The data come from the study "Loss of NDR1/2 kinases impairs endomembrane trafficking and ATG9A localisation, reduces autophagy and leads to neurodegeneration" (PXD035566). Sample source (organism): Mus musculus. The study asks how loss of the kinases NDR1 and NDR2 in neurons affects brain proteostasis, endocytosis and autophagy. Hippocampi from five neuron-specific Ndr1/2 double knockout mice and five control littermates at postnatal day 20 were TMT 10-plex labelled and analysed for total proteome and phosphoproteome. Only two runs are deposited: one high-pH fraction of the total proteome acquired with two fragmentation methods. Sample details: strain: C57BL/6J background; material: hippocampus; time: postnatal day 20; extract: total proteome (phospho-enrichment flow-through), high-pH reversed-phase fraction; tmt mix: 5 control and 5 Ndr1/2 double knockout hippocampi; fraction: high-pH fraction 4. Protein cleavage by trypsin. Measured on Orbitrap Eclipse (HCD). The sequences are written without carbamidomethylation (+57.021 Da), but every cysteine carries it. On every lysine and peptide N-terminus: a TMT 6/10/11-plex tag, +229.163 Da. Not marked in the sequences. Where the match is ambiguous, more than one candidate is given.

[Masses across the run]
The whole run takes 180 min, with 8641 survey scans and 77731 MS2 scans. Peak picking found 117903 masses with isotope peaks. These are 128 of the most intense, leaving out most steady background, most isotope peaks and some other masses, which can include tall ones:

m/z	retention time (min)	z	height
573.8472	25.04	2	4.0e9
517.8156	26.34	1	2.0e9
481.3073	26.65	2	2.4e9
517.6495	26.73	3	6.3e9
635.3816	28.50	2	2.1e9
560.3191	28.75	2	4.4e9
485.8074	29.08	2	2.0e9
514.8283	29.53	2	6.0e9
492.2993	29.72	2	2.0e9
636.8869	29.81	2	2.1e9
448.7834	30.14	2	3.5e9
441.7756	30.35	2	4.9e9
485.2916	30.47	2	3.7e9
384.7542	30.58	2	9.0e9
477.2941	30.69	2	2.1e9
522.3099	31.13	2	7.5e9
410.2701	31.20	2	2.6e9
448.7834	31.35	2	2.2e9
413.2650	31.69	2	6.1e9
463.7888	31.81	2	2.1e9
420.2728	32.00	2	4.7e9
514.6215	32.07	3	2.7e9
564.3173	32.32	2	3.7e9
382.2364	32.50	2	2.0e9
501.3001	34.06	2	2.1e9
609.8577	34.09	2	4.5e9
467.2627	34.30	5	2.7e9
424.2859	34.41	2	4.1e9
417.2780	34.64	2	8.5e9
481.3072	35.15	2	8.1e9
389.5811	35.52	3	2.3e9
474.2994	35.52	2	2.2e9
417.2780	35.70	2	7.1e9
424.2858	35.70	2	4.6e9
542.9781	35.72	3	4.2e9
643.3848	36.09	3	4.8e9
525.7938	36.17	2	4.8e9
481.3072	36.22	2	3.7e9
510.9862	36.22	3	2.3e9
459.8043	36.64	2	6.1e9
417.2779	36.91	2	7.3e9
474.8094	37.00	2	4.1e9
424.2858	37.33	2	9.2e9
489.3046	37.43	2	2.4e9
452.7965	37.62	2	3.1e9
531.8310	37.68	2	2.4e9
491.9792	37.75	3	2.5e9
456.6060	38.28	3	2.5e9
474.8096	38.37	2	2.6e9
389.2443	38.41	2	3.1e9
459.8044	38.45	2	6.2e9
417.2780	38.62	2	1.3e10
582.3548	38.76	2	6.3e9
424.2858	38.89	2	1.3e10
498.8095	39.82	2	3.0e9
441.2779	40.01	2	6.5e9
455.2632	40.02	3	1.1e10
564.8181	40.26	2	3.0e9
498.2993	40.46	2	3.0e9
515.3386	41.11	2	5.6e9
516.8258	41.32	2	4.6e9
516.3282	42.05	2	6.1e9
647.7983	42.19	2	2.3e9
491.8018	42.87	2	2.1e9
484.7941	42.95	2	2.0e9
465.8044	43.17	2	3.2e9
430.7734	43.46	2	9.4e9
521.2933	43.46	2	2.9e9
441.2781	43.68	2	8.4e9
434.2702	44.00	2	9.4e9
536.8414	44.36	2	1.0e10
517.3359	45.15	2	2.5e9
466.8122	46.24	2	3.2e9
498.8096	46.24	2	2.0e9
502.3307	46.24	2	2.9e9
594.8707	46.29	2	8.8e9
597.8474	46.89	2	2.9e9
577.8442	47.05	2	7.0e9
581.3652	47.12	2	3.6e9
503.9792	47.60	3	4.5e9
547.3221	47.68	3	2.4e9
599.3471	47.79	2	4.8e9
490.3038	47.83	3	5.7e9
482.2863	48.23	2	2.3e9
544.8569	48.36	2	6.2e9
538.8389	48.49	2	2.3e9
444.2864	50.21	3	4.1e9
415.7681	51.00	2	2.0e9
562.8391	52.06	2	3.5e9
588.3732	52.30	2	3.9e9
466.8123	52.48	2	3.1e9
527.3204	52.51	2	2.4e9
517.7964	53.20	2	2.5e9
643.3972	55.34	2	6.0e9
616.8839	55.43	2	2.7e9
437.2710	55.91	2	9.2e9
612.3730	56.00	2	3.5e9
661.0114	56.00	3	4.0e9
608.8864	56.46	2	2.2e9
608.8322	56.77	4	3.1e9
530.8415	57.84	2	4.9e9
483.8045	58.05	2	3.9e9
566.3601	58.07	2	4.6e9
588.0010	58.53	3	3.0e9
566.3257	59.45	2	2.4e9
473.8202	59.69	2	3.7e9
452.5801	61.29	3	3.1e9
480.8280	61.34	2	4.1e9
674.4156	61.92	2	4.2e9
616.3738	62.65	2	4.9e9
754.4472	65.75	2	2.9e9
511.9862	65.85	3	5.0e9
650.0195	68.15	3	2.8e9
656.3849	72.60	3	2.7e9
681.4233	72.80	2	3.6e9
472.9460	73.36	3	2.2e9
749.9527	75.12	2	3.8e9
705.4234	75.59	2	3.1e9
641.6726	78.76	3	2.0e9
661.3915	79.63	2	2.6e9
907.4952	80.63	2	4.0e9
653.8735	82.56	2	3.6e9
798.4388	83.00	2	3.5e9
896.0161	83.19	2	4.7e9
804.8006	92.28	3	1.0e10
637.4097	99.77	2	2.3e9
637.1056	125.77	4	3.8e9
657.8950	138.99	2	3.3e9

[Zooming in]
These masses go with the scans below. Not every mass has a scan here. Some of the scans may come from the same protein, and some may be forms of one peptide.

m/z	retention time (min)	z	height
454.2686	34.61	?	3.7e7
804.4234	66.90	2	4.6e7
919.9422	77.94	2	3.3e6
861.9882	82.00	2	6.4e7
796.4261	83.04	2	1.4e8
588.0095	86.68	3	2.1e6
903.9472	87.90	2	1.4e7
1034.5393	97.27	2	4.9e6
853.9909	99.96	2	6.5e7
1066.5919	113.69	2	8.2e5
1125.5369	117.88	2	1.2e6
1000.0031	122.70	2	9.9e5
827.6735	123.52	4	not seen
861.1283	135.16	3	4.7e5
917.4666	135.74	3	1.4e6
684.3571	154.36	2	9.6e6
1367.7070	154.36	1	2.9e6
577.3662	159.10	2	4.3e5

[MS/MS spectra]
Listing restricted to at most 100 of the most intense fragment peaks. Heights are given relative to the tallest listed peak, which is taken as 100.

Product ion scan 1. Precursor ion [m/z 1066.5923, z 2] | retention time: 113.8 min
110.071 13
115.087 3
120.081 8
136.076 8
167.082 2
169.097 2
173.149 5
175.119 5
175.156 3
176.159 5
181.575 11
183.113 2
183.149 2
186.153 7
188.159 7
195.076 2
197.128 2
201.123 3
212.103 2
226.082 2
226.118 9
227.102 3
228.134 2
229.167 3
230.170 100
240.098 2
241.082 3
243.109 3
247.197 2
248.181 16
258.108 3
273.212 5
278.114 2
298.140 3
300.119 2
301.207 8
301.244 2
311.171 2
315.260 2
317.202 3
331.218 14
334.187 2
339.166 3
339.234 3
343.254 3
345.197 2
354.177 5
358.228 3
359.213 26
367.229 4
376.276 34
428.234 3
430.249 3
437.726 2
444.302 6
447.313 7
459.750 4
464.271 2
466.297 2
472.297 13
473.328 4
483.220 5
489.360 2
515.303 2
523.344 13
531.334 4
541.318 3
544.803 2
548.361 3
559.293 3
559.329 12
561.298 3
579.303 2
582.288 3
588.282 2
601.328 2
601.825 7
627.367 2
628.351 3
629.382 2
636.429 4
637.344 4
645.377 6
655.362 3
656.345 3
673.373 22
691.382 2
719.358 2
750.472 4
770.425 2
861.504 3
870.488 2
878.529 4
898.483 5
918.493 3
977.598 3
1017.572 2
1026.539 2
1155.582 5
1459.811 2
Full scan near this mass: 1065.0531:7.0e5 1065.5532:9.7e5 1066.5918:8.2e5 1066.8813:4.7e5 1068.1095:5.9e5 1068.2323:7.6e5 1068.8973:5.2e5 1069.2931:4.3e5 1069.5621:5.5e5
First choice: Q[Deamidated]LSNPQQEVQNIFK - 99%
Peak annotations: 120.081 (Imm-F), 230.170 (cleaved tag), 331.218 (a1), 354.177 (internal PQQ), 359.213 (b1), 376.276 (y1), 444.302 (a2), 472.297 (b2), 483.220 (internal PQQE), 523.344 (y2), 531.334 (a3), 541.318 (b3-H2O), 559.329 (b3), 582.288 (internal PQQEV), 636.429 (y3), 645.377 (a4), 655.362 (b4-H2O), 656.345 (b4-NH3), 673.373 (b4), 750.472 (y4), 770.425 (b5), 861.504 (y5-NH3), 870.488 (a6), 878.529 (y5), 898.483 (b6), 977.598 (y6), 1026.539 (b7), 1155.582 (b8), 1459.811 (y10)

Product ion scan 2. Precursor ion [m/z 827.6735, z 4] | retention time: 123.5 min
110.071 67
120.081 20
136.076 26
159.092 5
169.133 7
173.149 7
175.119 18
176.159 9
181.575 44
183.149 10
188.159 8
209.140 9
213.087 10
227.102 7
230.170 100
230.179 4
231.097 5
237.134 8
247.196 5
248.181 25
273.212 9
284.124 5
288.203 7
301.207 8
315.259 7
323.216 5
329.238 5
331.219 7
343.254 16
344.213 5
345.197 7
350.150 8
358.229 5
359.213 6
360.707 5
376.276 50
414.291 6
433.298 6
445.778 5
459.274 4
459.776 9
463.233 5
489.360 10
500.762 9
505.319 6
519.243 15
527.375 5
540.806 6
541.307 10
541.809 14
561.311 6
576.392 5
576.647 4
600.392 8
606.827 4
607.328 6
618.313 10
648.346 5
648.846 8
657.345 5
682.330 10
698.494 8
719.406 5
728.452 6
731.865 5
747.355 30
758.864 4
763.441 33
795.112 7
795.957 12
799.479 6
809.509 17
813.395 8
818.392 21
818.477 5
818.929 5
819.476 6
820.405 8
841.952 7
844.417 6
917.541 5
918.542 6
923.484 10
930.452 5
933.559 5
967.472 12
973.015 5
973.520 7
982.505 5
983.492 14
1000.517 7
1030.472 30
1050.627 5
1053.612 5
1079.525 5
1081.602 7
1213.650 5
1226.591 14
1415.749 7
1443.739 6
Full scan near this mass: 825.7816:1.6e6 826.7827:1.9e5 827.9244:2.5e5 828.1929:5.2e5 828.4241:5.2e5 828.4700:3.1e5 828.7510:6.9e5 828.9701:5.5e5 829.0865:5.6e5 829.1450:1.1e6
First choice: CEVEAPDPVHVYWLLNGVPVQDTERR - 99%
Peak annotations: 110.071 (Imm-H), 136.076 (Imm-Y), 159.092 (Imm-W), 175.119 (y1), 230.170 (cleaved tag), 284.124 (internal APD), 331.219 (y2), 463.233 (internal YWL), 500.762 (y8^2+), 519.243 (b2), 561.311 (y4), 618.313 (b3), 682.330 (b10^2+), 731.865 (b11^2+), 747.355 (b4), 813.395 (b12^2+), 818.392 (b5), 841.952 (y14^2+), 923.484 (y15^2+), 973.015 (y16^2+), 973.520 (y16^2+ isotope), 982.505 (y8-H2O), 983.492 (y8-NH3), 1000.517 (y8), 1030.472 (b7), 1226.591 (b9)

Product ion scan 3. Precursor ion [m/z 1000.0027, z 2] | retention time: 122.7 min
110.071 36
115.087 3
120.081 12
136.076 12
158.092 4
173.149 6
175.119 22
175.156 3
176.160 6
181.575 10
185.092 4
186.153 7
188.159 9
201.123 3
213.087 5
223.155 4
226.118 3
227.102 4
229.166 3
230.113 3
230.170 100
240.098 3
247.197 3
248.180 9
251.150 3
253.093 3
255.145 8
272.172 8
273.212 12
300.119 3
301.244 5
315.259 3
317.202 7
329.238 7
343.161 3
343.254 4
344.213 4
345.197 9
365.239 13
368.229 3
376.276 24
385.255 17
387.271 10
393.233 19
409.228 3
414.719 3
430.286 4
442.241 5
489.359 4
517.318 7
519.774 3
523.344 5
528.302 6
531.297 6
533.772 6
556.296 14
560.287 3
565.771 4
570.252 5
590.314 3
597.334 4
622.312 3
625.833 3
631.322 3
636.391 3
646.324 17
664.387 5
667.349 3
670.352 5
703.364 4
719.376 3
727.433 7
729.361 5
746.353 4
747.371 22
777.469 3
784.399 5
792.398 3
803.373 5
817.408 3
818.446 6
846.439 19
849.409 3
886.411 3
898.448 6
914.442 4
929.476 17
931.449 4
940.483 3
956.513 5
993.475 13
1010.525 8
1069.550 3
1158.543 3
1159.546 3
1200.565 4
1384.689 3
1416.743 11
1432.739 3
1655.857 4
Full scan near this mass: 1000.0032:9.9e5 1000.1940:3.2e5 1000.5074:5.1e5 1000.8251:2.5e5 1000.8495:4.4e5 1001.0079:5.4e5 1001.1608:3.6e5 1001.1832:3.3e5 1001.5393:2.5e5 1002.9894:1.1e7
First choice: YYFNNPEDGFFK - 99%
Peak annotations: 120.081 (Imm-F), 136.076 (Imm-Y), 230.170 (cleaved tag), 365.239 (a1), 376.276 (y1), 393.233 (b1), 523.344 (y2), 528.302 (a2), 556.296 (b2), 703.364 (b3), 727.433 (y4), 817.408 (b4), 931.449 (b5)

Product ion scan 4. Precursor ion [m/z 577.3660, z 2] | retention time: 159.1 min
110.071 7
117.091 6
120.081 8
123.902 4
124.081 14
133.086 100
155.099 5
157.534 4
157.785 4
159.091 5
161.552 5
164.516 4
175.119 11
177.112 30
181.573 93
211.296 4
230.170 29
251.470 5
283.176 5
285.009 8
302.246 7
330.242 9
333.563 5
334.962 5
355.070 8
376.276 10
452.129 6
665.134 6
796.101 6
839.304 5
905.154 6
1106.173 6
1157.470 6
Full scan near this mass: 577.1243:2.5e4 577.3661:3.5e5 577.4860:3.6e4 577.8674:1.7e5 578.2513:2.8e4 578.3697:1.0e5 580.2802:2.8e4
First choice: no reliable match

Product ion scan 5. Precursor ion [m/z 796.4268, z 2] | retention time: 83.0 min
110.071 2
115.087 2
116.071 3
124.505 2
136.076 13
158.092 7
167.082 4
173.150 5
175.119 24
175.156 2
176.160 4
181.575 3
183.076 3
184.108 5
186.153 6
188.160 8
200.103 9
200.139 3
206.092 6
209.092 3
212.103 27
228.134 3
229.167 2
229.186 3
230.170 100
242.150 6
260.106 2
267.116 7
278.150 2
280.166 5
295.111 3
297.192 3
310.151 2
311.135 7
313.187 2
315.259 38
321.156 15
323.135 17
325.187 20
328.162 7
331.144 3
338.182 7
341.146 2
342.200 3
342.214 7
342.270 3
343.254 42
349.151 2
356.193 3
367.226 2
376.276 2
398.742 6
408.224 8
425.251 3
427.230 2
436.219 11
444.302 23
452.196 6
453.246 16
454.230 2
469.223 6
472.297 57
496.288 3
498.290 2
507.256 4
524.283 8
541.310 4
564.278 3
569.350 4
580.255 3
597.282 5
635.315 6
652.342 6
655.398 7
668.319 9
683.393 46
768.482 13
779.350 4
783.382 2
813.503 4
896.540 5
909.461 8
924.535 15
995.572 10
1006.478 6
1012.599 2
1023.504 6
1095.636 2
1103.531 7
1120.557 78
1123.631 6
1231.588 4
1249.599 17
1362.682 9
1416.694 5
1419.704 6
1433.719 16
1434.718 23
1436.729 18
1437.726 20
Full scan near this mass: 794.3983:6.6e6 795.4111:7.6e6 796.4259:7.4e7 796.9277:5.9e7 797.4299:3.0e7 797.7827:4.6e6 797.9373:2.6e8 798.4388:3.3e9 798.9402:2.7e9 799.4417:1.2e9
First choice: LEPNLQAQMYR - 99%
Peak annotations: 136.076 (Imm-Y), 158.092 (y1-NH3), 175.119 (y1), 184.108 (internal PN-CO), 200.103 (internal QA), 200.139 (internal NL-CO), 212.103 (internal PN), 228.134 (internal NL), 230.170 (cleaved tag), 242.150 (internal LQ), 260.106 (internal QM), 267.116 (internal MY-CO), 295.111 (internal MY), 313.187 (internal LQA), 315.259 (a1), 321.156 (y2-NH3), 323.135 (internal EPN-H2O), 325.187 (internal PNL), 328.162 (internal QAQ), 331.144 (internal AQM), 338.182 (y2), 341.146 (internal EPN), 343.254 (b1), 356.193 (internal NLQ), 427.230 (internal NLQA), 444.302 (a2), 452.196 (y3-NH3), 453.246 (internal PNLQ), 454.230 (internal EPNL), 469.223 (y3), 472.297 (b2), 524.283 (internal PNLQA), 569.350 (b3), 580.255 (y4-NH3), 597.282 (y4), 652.342 (internal PNLQAQ), 655.398 (a4), 668.319 (y5), 683.393 (b4), 779.350 (y6-NH3), 896.540 (a6), 909.461 (y7), 924.535 (b6), 995.572 (b7), 1006.478 (y8-NH3), 1023.504 (y8), 1095.636 (a8), 1103.531 (y9-NH3), 1120.557 (y9), 1123.631 (b8), 1231.588 (y10-H2O), 1249.599 (y10)

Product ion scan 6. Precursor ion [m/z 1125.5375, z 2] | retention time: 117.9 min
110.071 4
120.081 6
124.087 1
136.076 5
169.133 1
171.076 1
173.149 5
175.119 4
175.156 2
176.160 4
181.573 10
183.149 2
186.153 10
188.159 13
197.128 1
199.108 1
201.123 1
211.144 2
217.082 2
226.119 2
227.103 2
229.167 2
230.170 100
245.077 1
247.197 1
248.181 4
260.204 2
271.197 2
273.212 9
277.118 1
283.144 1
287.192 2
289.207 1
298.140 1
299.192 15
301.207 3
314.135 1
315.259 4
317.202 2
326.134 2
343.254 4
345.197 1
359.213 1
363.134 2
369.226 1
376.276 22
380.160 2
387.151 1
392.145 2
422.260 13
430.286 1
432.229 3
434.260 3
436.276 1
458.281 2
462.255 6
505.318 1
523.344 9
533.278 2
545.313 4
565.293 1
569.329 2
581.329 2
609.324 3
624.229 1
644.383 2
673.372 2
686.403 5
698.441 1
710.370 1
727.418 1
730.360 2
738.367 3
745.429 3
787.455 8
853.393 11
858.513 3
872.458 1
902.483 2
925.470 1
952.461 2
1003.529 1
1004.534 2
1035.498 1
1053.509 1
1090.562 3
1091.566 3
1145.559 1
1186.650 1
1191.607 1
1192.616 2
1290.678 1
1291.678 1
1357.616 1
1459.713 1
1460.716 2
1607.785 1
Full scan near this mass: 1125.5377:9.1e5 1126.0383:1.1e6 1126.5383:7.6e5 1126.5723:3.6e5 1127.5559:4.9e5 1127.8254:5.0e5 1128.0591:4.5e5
First choice: no peptide assigned

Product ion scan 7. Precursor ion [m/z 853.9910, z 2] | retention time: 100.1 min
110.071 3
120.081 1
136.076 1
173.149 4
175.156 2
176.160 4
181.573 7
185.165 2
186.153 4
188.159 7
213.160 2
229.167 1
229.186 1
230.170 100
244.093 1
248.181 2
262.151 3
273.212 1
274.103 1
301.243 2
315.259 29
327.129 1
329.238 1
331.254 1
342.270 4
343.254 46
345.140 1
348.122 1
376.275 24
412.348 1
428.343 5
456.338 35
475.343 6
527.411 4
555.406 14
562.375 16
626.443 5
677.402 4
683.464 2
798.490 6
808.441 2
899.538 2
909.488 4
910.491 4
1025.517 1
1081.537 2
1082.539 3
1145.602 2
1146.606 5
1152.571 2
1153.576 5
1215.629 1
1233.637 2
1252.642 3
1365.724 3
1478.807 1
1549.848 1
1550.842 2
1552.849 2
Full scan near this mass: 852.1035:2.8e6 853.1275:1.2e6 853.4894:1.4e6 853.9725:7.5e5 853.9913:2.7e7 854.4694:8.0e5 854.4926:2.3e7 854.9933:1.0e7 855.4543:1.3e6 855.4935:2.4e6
First choice: ILVAGDTMDSVK - 99%
Peak annotations: 185.165 (internal LV-CO), 213.160 (internal LV), 230.170 (cleaved tag), 244.093 (internal AGD), 274.103 (internal GDT), 315.259 (a1), 343.254 (b1), 345.140 (internal AGDT), 348.122 (internal DTM), 376.275 (y1), 428.343 (a2), 456.338 (b2), 475.343 (y2), 527.411 (a3), 555.406 (b3), 562.375 (y3), 626.443 (b4), 677.402 (y4), 683.464 (b5), 798.490 (b6), 808.441 (y5), 899.538 (b7), 909.488 (y6), 910.491 (y6 isotope), 1081.537 (y8), 1082.539 (y8 isotope), 1145.602 (b9), 1152.571 (y9), 1233.637 (y10-H2O)

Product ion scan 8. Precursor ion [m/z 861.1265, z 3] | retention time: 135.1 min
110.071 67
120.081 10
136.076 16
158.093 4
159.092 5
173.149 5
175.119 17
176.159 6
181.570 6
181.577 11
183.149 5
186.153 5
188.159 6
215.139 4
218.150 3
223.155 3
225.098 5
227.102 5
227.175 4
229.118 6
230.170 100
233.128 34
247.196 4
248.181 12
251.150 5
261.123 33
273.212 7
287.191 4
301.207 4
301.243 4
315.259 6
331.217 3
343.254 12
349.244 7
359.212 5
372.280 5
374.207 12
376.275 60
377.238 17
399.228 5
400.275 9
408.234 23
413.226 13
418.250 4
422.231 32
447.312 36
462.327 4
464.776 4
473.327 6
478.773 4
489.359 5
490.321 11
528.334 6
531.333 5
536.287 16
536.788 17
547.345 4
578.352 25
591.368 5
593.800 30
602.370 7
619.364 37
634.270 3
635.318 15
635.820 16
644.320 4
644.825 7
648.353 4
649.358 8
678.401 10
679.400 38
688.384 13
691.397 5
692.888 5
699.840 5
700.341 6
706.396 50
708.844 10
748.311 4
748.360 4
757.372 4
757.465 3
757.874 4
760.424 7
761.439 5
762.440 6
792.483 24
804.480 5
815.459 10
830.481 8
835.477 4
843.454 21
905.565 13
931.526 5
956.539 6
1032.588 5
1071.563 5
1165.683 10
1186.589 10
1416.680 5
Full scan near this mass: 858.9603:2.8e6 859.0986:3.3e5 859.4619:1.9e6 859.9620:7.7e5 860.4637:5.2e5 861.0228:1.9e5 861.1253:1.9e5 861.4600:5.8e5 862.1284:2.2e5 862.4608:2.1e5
First choice: FLESHLDDTEPYLLTMAK - 99%
Peak annotations: 110.071 (Imm-H), 120.081 (Imm-F), 136.076 (Imm-Y), 215.139 (internal LT), 223.155 (internal HL-CO), 225.098 (internal SH), 227.102 (internal EP), 227.175 (internal LL), 229.118 (internal LD), 230.170 (cleaved tag), 233.128 (internal PY-CO), 251.150 (internal HL), 261.123 (internal PY), 349.244 (a1), 374.207 (internal PYL), 376.275 (y1), 377.238 (b1), 413.226 (b5-H2O^2+), 422.231 (b5^2+), 447.312 (y2), 462.327 (a2), 478.773 (b6^2+), 490.321 (b2), 536.287 (b7^2+), 536.788 (b7^2+ isotope), 578.352 (y3), 591.368 (a3), 593.800 (b8^2+), 619.364 (b3), 635.318 (b9-H2O^2+), 635.820 (b9-H2O^2+ isotope), 644.320 (b9^2+), 678.401 (a4), 679.400 (y4), 688.384 (b4-H2O), 699.840 (b10-H2O^2+), 700.341 (b10-H2O^2+ isotope), 706.396 (b4), 708.844 (b10^2+), 748.360 (b11-H2O^2+), 757.372 (b11^2+), 757.874 (b11^2+ isotope), 792.483 (y5), 815.459 (a5), 843.454 (b5), 905.565 (y6), 956.539 (b6), 1071.563 (b7), 1165.683 (y8), 1186.589 (b8), 1416.680 (b10)

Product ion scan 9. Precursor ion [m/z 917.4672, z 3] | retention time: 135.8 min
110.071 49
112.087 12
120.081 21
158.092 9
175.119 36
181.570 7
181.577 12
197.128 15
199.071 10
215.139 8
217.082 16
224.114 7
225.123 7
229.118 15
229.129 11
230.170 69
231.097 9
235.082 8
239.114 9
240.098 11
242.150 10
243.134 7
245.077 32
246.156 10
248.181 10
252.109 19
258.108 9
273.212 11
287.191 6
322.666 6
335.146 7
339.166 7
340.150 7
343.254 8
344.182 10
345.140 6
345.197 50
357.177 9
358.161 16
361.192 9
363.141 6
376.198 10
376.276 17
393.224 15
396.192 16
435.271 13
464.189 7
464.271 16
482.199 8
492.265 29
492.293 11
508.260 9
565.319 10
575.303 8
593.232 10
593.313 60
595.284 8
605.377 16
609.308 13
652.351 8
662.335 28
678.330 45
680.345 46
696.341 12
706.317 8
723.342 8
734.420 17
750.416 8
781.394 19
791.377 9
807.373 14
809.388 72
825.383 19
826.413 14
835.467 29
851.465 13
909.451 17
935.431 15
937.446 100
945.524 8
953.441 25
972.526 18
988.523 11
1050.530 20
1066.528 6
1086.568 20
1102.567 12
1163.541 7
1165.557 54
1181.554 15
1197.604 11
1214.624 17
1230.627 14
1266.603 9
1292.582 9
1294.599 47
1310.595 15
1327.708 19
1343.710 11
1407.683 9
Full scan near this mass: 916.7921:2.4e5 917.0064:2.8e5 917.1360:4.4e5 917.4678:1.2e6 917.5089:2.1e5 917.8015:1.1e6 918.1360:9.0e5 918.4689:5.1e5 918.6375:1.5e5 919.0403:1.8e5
First choice: no reliable match

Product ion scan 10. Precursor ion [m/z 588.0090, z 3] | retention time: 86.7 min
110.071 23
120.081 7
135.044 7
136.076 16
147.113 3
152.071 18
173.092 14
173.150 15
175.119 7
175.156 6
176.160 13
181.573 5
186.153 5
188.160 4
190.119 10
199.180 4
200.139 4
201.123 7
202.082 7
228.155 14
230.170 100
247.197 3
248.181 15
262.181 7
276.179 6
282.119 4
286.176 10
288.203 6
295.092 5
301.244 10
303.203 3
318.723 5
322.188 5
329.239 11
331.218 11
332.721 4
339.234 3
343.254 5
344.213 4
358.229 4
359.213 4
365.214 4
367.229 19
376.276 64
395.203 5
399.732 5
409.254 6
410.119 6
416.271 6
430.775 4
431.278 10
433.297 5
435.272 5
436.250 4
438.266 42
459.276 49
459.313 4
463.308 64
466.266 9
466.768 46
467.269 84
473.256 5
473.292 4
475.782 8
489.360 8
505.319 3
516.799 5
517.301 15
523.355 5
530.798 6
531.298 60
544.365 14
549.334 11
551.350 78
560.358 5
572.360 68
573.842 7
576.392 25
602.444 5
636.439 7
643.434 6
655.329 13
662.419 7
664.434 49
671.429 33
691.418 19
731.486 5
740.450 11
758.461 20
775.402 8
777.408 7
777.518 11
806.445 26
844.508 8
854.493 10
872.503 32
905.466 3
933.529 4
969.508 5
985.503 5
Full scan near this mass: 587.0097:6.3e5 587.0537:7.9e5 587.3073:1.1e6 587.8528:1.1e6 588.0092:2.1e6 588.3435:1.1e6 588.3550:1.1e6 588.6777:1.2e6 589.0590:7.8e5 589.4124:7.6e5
First choice: unidentified

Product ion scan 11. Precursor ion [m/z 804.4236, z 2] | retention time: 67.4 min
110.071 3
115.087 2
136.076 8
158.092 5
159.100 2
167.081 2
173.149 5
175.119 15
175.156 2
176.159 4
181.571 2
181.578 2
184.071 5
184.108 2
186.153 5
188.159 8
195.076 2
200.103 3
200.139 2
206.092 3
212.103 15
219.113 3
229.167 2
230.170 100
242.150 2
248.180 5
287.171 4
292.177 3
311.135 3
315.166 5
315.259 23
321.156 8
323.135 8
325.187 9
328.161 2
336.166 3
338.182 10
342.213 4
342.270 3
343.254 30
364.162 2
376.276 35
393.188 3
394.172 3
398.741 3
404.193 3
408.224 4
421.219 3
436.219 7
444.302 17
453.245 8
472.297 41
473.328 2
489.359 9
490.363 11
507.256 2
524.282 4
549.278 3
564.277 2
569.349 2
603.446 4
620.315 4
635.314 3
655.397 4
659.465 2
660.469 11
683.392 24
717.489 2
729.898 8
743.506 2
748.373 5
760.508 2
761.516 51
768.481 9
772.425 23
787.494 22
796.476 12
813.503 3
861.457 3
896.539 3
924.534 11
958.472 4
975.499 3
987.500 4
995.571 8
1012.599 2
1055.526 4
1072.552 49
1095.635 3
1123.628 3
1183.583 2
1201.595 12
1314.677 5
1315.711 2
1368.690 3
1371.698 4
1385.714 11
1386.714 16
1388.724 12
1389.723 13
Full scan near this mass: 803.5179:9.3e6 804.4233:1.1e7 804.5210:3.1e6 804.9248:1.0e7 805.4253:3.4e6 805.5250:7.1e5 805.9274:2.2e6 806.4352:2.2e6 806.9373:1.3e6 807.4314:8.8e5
Compared with scan 5, this peptide measures about 15.99 Da heavier. Shared peaks include that scan's b2, b3, b4, b6, b7, b8, y1 and y2.
First choice: LEPNLQAQM[Oxidation]YR - 99%
Peak annotations: 136.076 (Imm-Y), 158.092 (y1-NH3), 175.119 (y1), 230.170 (cleaved tag), 315.259 (a1), 321.156 (y2-NH3), 325.187 (internal PNL), 328.161 (internal QAQ), 338.182 (y2), 343.254 (b1), 421.219 (y3-CH4SO), 444.302 (a2), 453.245 (internal PNLQ), 472.297 (b2), 524.282 (internal PNLQA), 549.278 (y4-CH4SO), 569.349 (b3), 620.315 (y5-CH4SO), 655.397 (a4), 683.392 (b4), 748.373 (y6-CH4SO), 768.481 (a5), 772.425 (prec-CH4SO^2+), 796.476 (b5), 861.457 (y7-CH4SO), 896.539 (a6), 924.534 (b6), 975.499 (y8-CH4SO), 995.571 (b7), 1072.552 (y9-CH4SO), 1095.635 (a8), 1123.628 (b8), 1201.595 (y10-CH4SO)

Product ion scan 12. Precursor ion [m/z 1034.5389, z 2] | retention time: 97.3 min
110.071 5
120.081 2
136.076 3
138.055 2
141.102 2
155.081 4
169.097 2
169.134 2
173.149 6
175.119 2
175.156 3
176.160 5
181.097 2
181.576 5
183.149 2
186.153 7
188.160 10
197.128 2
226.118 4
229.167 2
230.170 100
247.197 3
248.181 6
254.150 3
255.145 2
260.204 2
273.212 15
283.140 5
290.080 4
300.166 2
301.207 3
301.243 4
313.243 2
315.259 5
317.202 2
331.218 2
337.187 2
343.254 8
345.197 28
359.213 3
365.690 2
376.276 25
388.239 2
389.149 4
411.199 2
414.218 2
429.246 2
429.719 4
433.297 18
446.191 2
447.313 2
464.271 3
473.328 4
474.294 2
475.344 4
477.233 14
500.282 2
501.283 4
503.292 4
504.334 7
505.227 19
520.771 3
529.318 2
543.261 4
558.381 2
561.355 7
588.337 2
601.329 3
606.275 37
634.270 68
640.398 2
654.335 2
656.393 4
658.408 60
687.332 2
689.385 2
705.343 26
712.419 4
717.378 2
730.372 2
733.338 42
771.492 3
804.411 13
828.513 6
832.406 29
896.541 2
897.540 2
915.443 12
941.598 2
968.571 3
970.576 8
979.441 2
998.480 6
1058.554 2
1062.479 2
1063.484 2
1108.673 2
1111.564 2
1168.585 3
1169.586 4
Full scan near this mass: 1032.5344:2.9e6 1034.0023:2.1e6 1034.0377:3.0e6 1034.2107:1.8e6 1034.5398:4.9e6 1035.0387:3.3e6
First choice: unassigned

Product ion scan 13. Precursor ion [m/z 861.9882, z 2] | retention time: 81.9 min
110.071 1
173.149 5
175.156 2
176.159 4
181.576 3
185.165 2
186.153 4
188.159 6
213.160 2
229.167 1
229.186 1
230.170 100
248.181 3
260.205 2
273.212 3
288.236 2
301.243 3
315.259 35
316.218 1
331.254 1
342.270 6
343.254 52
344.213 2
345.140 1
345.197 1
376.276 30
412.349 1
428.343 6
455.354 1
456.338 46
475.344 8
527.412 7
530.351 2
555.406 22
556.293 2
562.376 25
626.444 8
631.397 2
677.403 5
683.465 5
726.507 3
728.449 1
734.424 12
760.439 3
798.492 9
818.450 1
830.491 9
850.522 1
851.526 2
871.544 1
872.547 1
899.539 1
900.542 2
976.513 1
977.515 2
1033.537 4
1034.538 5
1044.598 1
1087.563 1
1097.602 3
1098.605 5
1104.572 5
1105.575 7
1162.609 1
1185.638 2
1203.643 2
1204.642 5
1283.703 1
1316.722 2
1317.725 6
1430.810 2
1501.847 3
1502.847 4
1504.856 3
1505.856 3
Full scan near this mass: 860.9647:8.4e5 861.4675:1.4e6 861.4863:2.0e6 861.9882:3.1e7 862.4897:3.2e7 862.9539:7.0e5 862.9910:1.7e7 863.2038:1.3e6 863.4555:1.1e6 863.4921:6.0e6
Against scan 7, the neutral mass is about 15.99 Da heavier. The peaks in common include that scan's b4, b5, b6, b7, y1, y2, y3 and y4.
First choice: ILVAGDTM[Oxidation]DSVK - 99%
Peak annotations: 185.165 (internal LV-CO), 213.160 (internal LV), 230.170 (cleaved tag), 315.259 (a1), 343.254 (b1), 345.140 (internal AGDT), 376.276 (y1), 428.343 (a2), 456.338 (b2), 475.344 (y2), 527.412 (a3), 555.406 (b3), 562.376 (y3), 626.444 (b4), 677.403 (y4), 683.465 (b5), 760.439 (y5-CH4SO), 798.492 (b6), 871.544 (a7), 899.539 (b7), 976.513 (y7-CH4SO), 1033.537 (y8-CH4SO), 1097.602 (b9-CH4SO), 1104.572 (y9-CH4SO), 1105.575 (y9-CH4SO isotope), 1203.643 (y10-CH4SO), 1283.703 (b11-CH4SO), 1316.722 (y11-CH4SO)

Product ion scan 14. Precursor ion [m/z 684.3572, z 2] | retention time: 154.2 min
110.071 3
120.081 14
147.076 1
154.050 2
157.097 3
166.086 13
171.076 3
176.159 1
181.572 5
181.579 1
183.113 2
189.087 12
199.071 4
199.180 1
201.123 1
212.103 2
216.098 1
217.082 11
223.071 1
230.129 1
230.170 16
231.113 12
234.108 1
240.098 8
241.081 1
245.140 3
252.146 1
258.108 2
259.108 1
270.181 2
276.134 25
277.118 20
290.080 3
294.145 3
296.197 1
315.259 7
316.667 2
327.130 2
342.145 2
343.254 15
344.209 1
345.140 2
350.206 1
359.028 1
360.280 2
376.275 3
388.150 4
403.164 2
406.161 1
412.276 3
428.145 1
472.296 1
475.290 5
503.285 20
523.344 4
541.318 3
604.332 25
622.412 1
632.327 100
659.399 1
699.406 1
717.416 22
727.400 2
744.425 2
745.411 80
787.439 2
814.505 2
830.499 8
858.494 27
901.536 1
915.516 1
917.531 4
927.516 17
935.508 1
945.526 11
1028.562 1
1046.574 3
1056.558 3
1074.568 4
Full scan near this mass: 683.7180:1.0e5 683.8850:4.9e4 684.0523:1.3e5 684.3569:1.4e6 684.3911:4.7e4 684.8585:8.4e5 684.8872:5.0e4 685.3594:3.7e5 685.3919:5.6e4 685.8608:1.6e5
First choice: LCELLSEQF - 99%
Peak annotations: 120.081 (Imm-F), 166.086 (y1), 183.113 (internal LS-H2O), 189.087 (internal SE-CO), 199.071 (internal SE-H2O), 201.123 (internal LS), 217.082 (internal SE), 230.170 (cleaved tag), 240.098 (internal EQ-H2O), 258.108 (internal EQ), 276.134 (y2-H2O), 277.118 (y2-NH3), 290.080 (internal CE), 294.145 (y2), 315.259 (a1), 327.130 (internal SEQ-H2O), 343.254 (b1), 345.140 (internal SEQ), 403.164 (internal CEL), 406.161 (y3-NH3), 475.290 (a2), 503.285 (b2), 604.332 (a3), 632.327 (b3), 717.416 (a4), 727.400 (b4-H2O), 745.411 (b4), 830.499 (a5), 858.494 (b5), 917.531 (a6), 927.516 (b6-H2O), 945.526 (b6), 1046.574 (a7), 1056.558 (b7-H2O), 1074.568 (b7)

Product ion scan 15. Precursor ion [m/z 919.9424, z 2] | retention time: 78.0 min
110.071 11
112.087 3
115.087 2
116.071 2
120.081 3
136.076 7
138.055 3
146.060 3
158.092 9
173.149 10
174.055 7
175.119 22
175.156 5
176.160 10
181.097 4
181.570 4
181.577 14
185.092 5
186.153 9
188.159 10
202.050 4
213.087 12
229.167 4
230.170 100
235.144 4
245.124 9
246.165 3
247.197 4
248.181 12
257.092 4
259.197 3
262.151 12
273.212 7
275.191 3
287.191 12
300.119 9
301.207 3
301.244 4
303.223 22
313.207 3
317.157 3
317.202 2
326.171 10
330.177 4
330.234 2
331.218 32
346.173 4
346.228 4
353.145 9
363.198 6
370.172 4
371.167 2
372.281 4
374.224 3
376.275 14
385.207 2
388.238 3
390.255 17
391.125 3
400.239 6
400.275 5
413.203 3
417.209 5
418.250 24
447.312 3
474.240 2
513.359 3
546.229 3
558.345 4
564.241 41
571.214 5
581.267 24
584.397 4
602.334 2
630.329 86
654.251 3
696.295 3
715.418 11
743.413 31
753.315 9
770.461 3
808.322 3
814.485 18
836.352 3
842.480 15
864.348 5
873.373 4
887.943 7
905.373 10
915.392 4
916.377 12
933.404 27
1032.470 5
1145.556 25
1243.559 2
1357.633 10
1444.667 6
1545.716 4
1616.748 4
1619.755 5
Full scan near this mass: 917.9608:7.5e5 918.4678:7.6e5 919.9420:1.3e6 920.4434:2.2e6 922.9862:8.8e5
First choice: TSPDLVPM[Oxidation]GDW[Dioxidation]TSR - 85%; something unlisted - 15%
Peak annotations: 112.087 (Imm-R-NH3), 158.092 (y1-NH3), 175.119 (y1), 230.170 (cleaved tag), 245.124 (y2-NH3), 262.151 (y2), 300.119 (internal SPD), 303.223 (a1), 326.171 (internal PDL), 331.218 (b1), 346.173 (y3-NH3), 363.198 (y3), 390.255 (a2), 391.125 (internal GDW[Dioxidation]), 400.239 (b2-H2O), 413.203 (internal SPDL), 418.250 (b2), 564.241 (y4-NH3), 581.267 (y4), 602.334 (a4), 630.329 (b4), 696.295 (y5), 715.418 (a5), 743.413 (b5), 753.315 (y6), 814.485 (a6), 836.352 (y7-CH4SO), 842.480 (b6), 887.943 (prec-CH4SO^2+), 933.404 (y8-CH4SO), 1032.470 (y9-CH4SO), 1145.556 (y10-CH4SO), 1357.633 (y12-CH4SO), 1444.667 (y13-CH4SO)

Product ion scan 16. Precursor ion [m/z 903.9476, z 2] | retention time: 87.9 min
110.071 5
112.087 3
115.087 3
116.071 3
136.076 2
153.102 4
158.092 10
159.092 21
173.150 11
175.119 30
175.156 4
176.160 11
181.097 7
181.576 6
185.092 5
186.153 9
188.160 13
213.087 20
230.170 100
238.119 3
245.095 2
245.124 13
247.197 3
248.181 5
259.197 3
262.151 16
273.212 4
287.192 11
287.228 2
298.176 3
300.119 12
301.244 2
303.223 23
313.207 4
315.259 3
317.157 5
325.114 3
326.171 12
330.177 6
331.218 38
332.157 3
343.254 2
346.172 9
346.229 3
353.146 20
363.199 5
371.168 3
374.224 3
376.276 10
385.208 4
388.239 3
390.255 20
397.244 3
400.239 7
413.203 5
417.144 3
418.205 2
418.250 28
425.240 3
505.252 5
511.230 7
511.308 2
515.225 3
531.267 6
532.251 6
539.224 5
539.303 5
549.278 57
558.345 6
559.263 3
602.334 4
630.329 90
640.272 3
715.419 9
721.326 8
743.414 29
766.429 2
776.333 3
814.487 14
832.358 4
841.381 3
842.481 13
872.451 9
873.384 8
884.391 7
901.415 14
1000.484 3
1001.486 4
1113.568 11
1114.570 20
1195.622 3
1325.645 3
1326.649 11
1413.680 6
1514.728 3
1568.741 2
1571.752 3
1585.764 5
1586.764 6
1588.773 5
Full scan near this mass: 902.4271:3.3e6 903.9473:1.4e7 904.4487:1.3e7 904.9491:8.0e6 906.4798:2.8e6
Relative to scan 15, the neutral mass is about 31.99 Da lighter. Shared peaks include that scan's b1, b2, b4, b5, b6, y1, y2 and y3. Shifted by that mass: scan 15's y4 to 549.278, y6 to 721.326.
First choice: TSPDLVPM[Oxidation]GDWTSR - 99%
Peak annotations: 112.087 (Imm-R-NH3), 158.092 (y1-NH3), 159.092 (Imm-W), 175.119 (y1), 185.092 (internal SP), 213.087 (internal PD), 230.170 (cleaved tag), 245.095 (internal PM[Oxidation]), 245.124 (y2-NH3), 262.151 (y2), 300.119 (internal SPD), 303.223 (a1), 326.171 (internal PDL), 331.218 (b1), 346.172 (y3-NH3), 363.199 (y3), 390.255 (a2), 400.239 (b2-H2O), 413.203 (internal SPDL), 417.144 (internal PM[Oxidation]GD), 418.250 (b2), 425.240 (internal PDLV), 531.267 (y4-H2O), 532.251 (y4-NH3), 549.278 (y4), 602.334 (a4), 630.329 (b4), 715.419 (a5), 721.326 (y6), 743.414 (b5), 814.487 (a6), 842.481 (b6), 901.415 (y8-CH4SO), 1000.484 (y9-CH4SO), 1113.568 (y10-CH4SO), 1325.645 (y12-CH4SO)

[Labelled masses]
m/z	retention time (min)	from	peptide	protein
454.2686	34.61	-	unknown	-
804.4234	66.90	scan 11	LEPNLQAQM[Oxidation]YR	Ap2a2
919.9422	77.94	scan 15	TSPDLVPM[Oxidation]GDW[Dioxidation]TSR	Ap2a2
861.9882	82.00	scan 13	ILVAGDTM[Oxidation]DSVK	Ap2a2
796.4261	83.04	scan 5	LEPNLQAQMYR	Ap2a2
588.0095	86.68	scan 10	unknown	-
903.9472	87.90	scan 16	TSPDLVPM[Oxidation]GDWTSR	Ap2a2
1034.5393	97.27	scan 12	unknown	-
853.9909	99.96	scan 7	ILVAGDTMDSVK	Ap2a2
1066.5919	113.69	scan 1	Q[Deamidated]LSNPQQEVQNIFK	Ap2a2
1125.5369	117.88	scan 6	unknown	-
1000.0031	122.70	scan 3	YYFNNPEDGFFK	Emc3
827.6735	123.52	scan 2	CEVEAPDPVHVYWLLNGVPVQDTERR	Ptk7
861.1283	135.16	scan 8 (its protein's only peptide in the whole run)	FLESHLDDTEPYLLTMAK	Terf2 (rests on one peptide)
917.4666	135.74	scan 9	unknown	-
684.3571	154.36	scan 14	LCELLSEQF	Ap2a2
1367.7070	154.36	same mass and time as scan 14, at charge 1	LCELLSEQF	Ap2a2
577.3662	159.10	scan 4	unknown	-

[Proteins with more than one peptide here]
- Scans 1, 5, 7, 11, 13, 14, 15 and 16: 5 peptides of AP-2 complex subunit alpha-2 (Ap2a2, P17427). These scans cover residues 154-165, 178-191, 842-855, 906-916 and 930-938 of its 938 residues.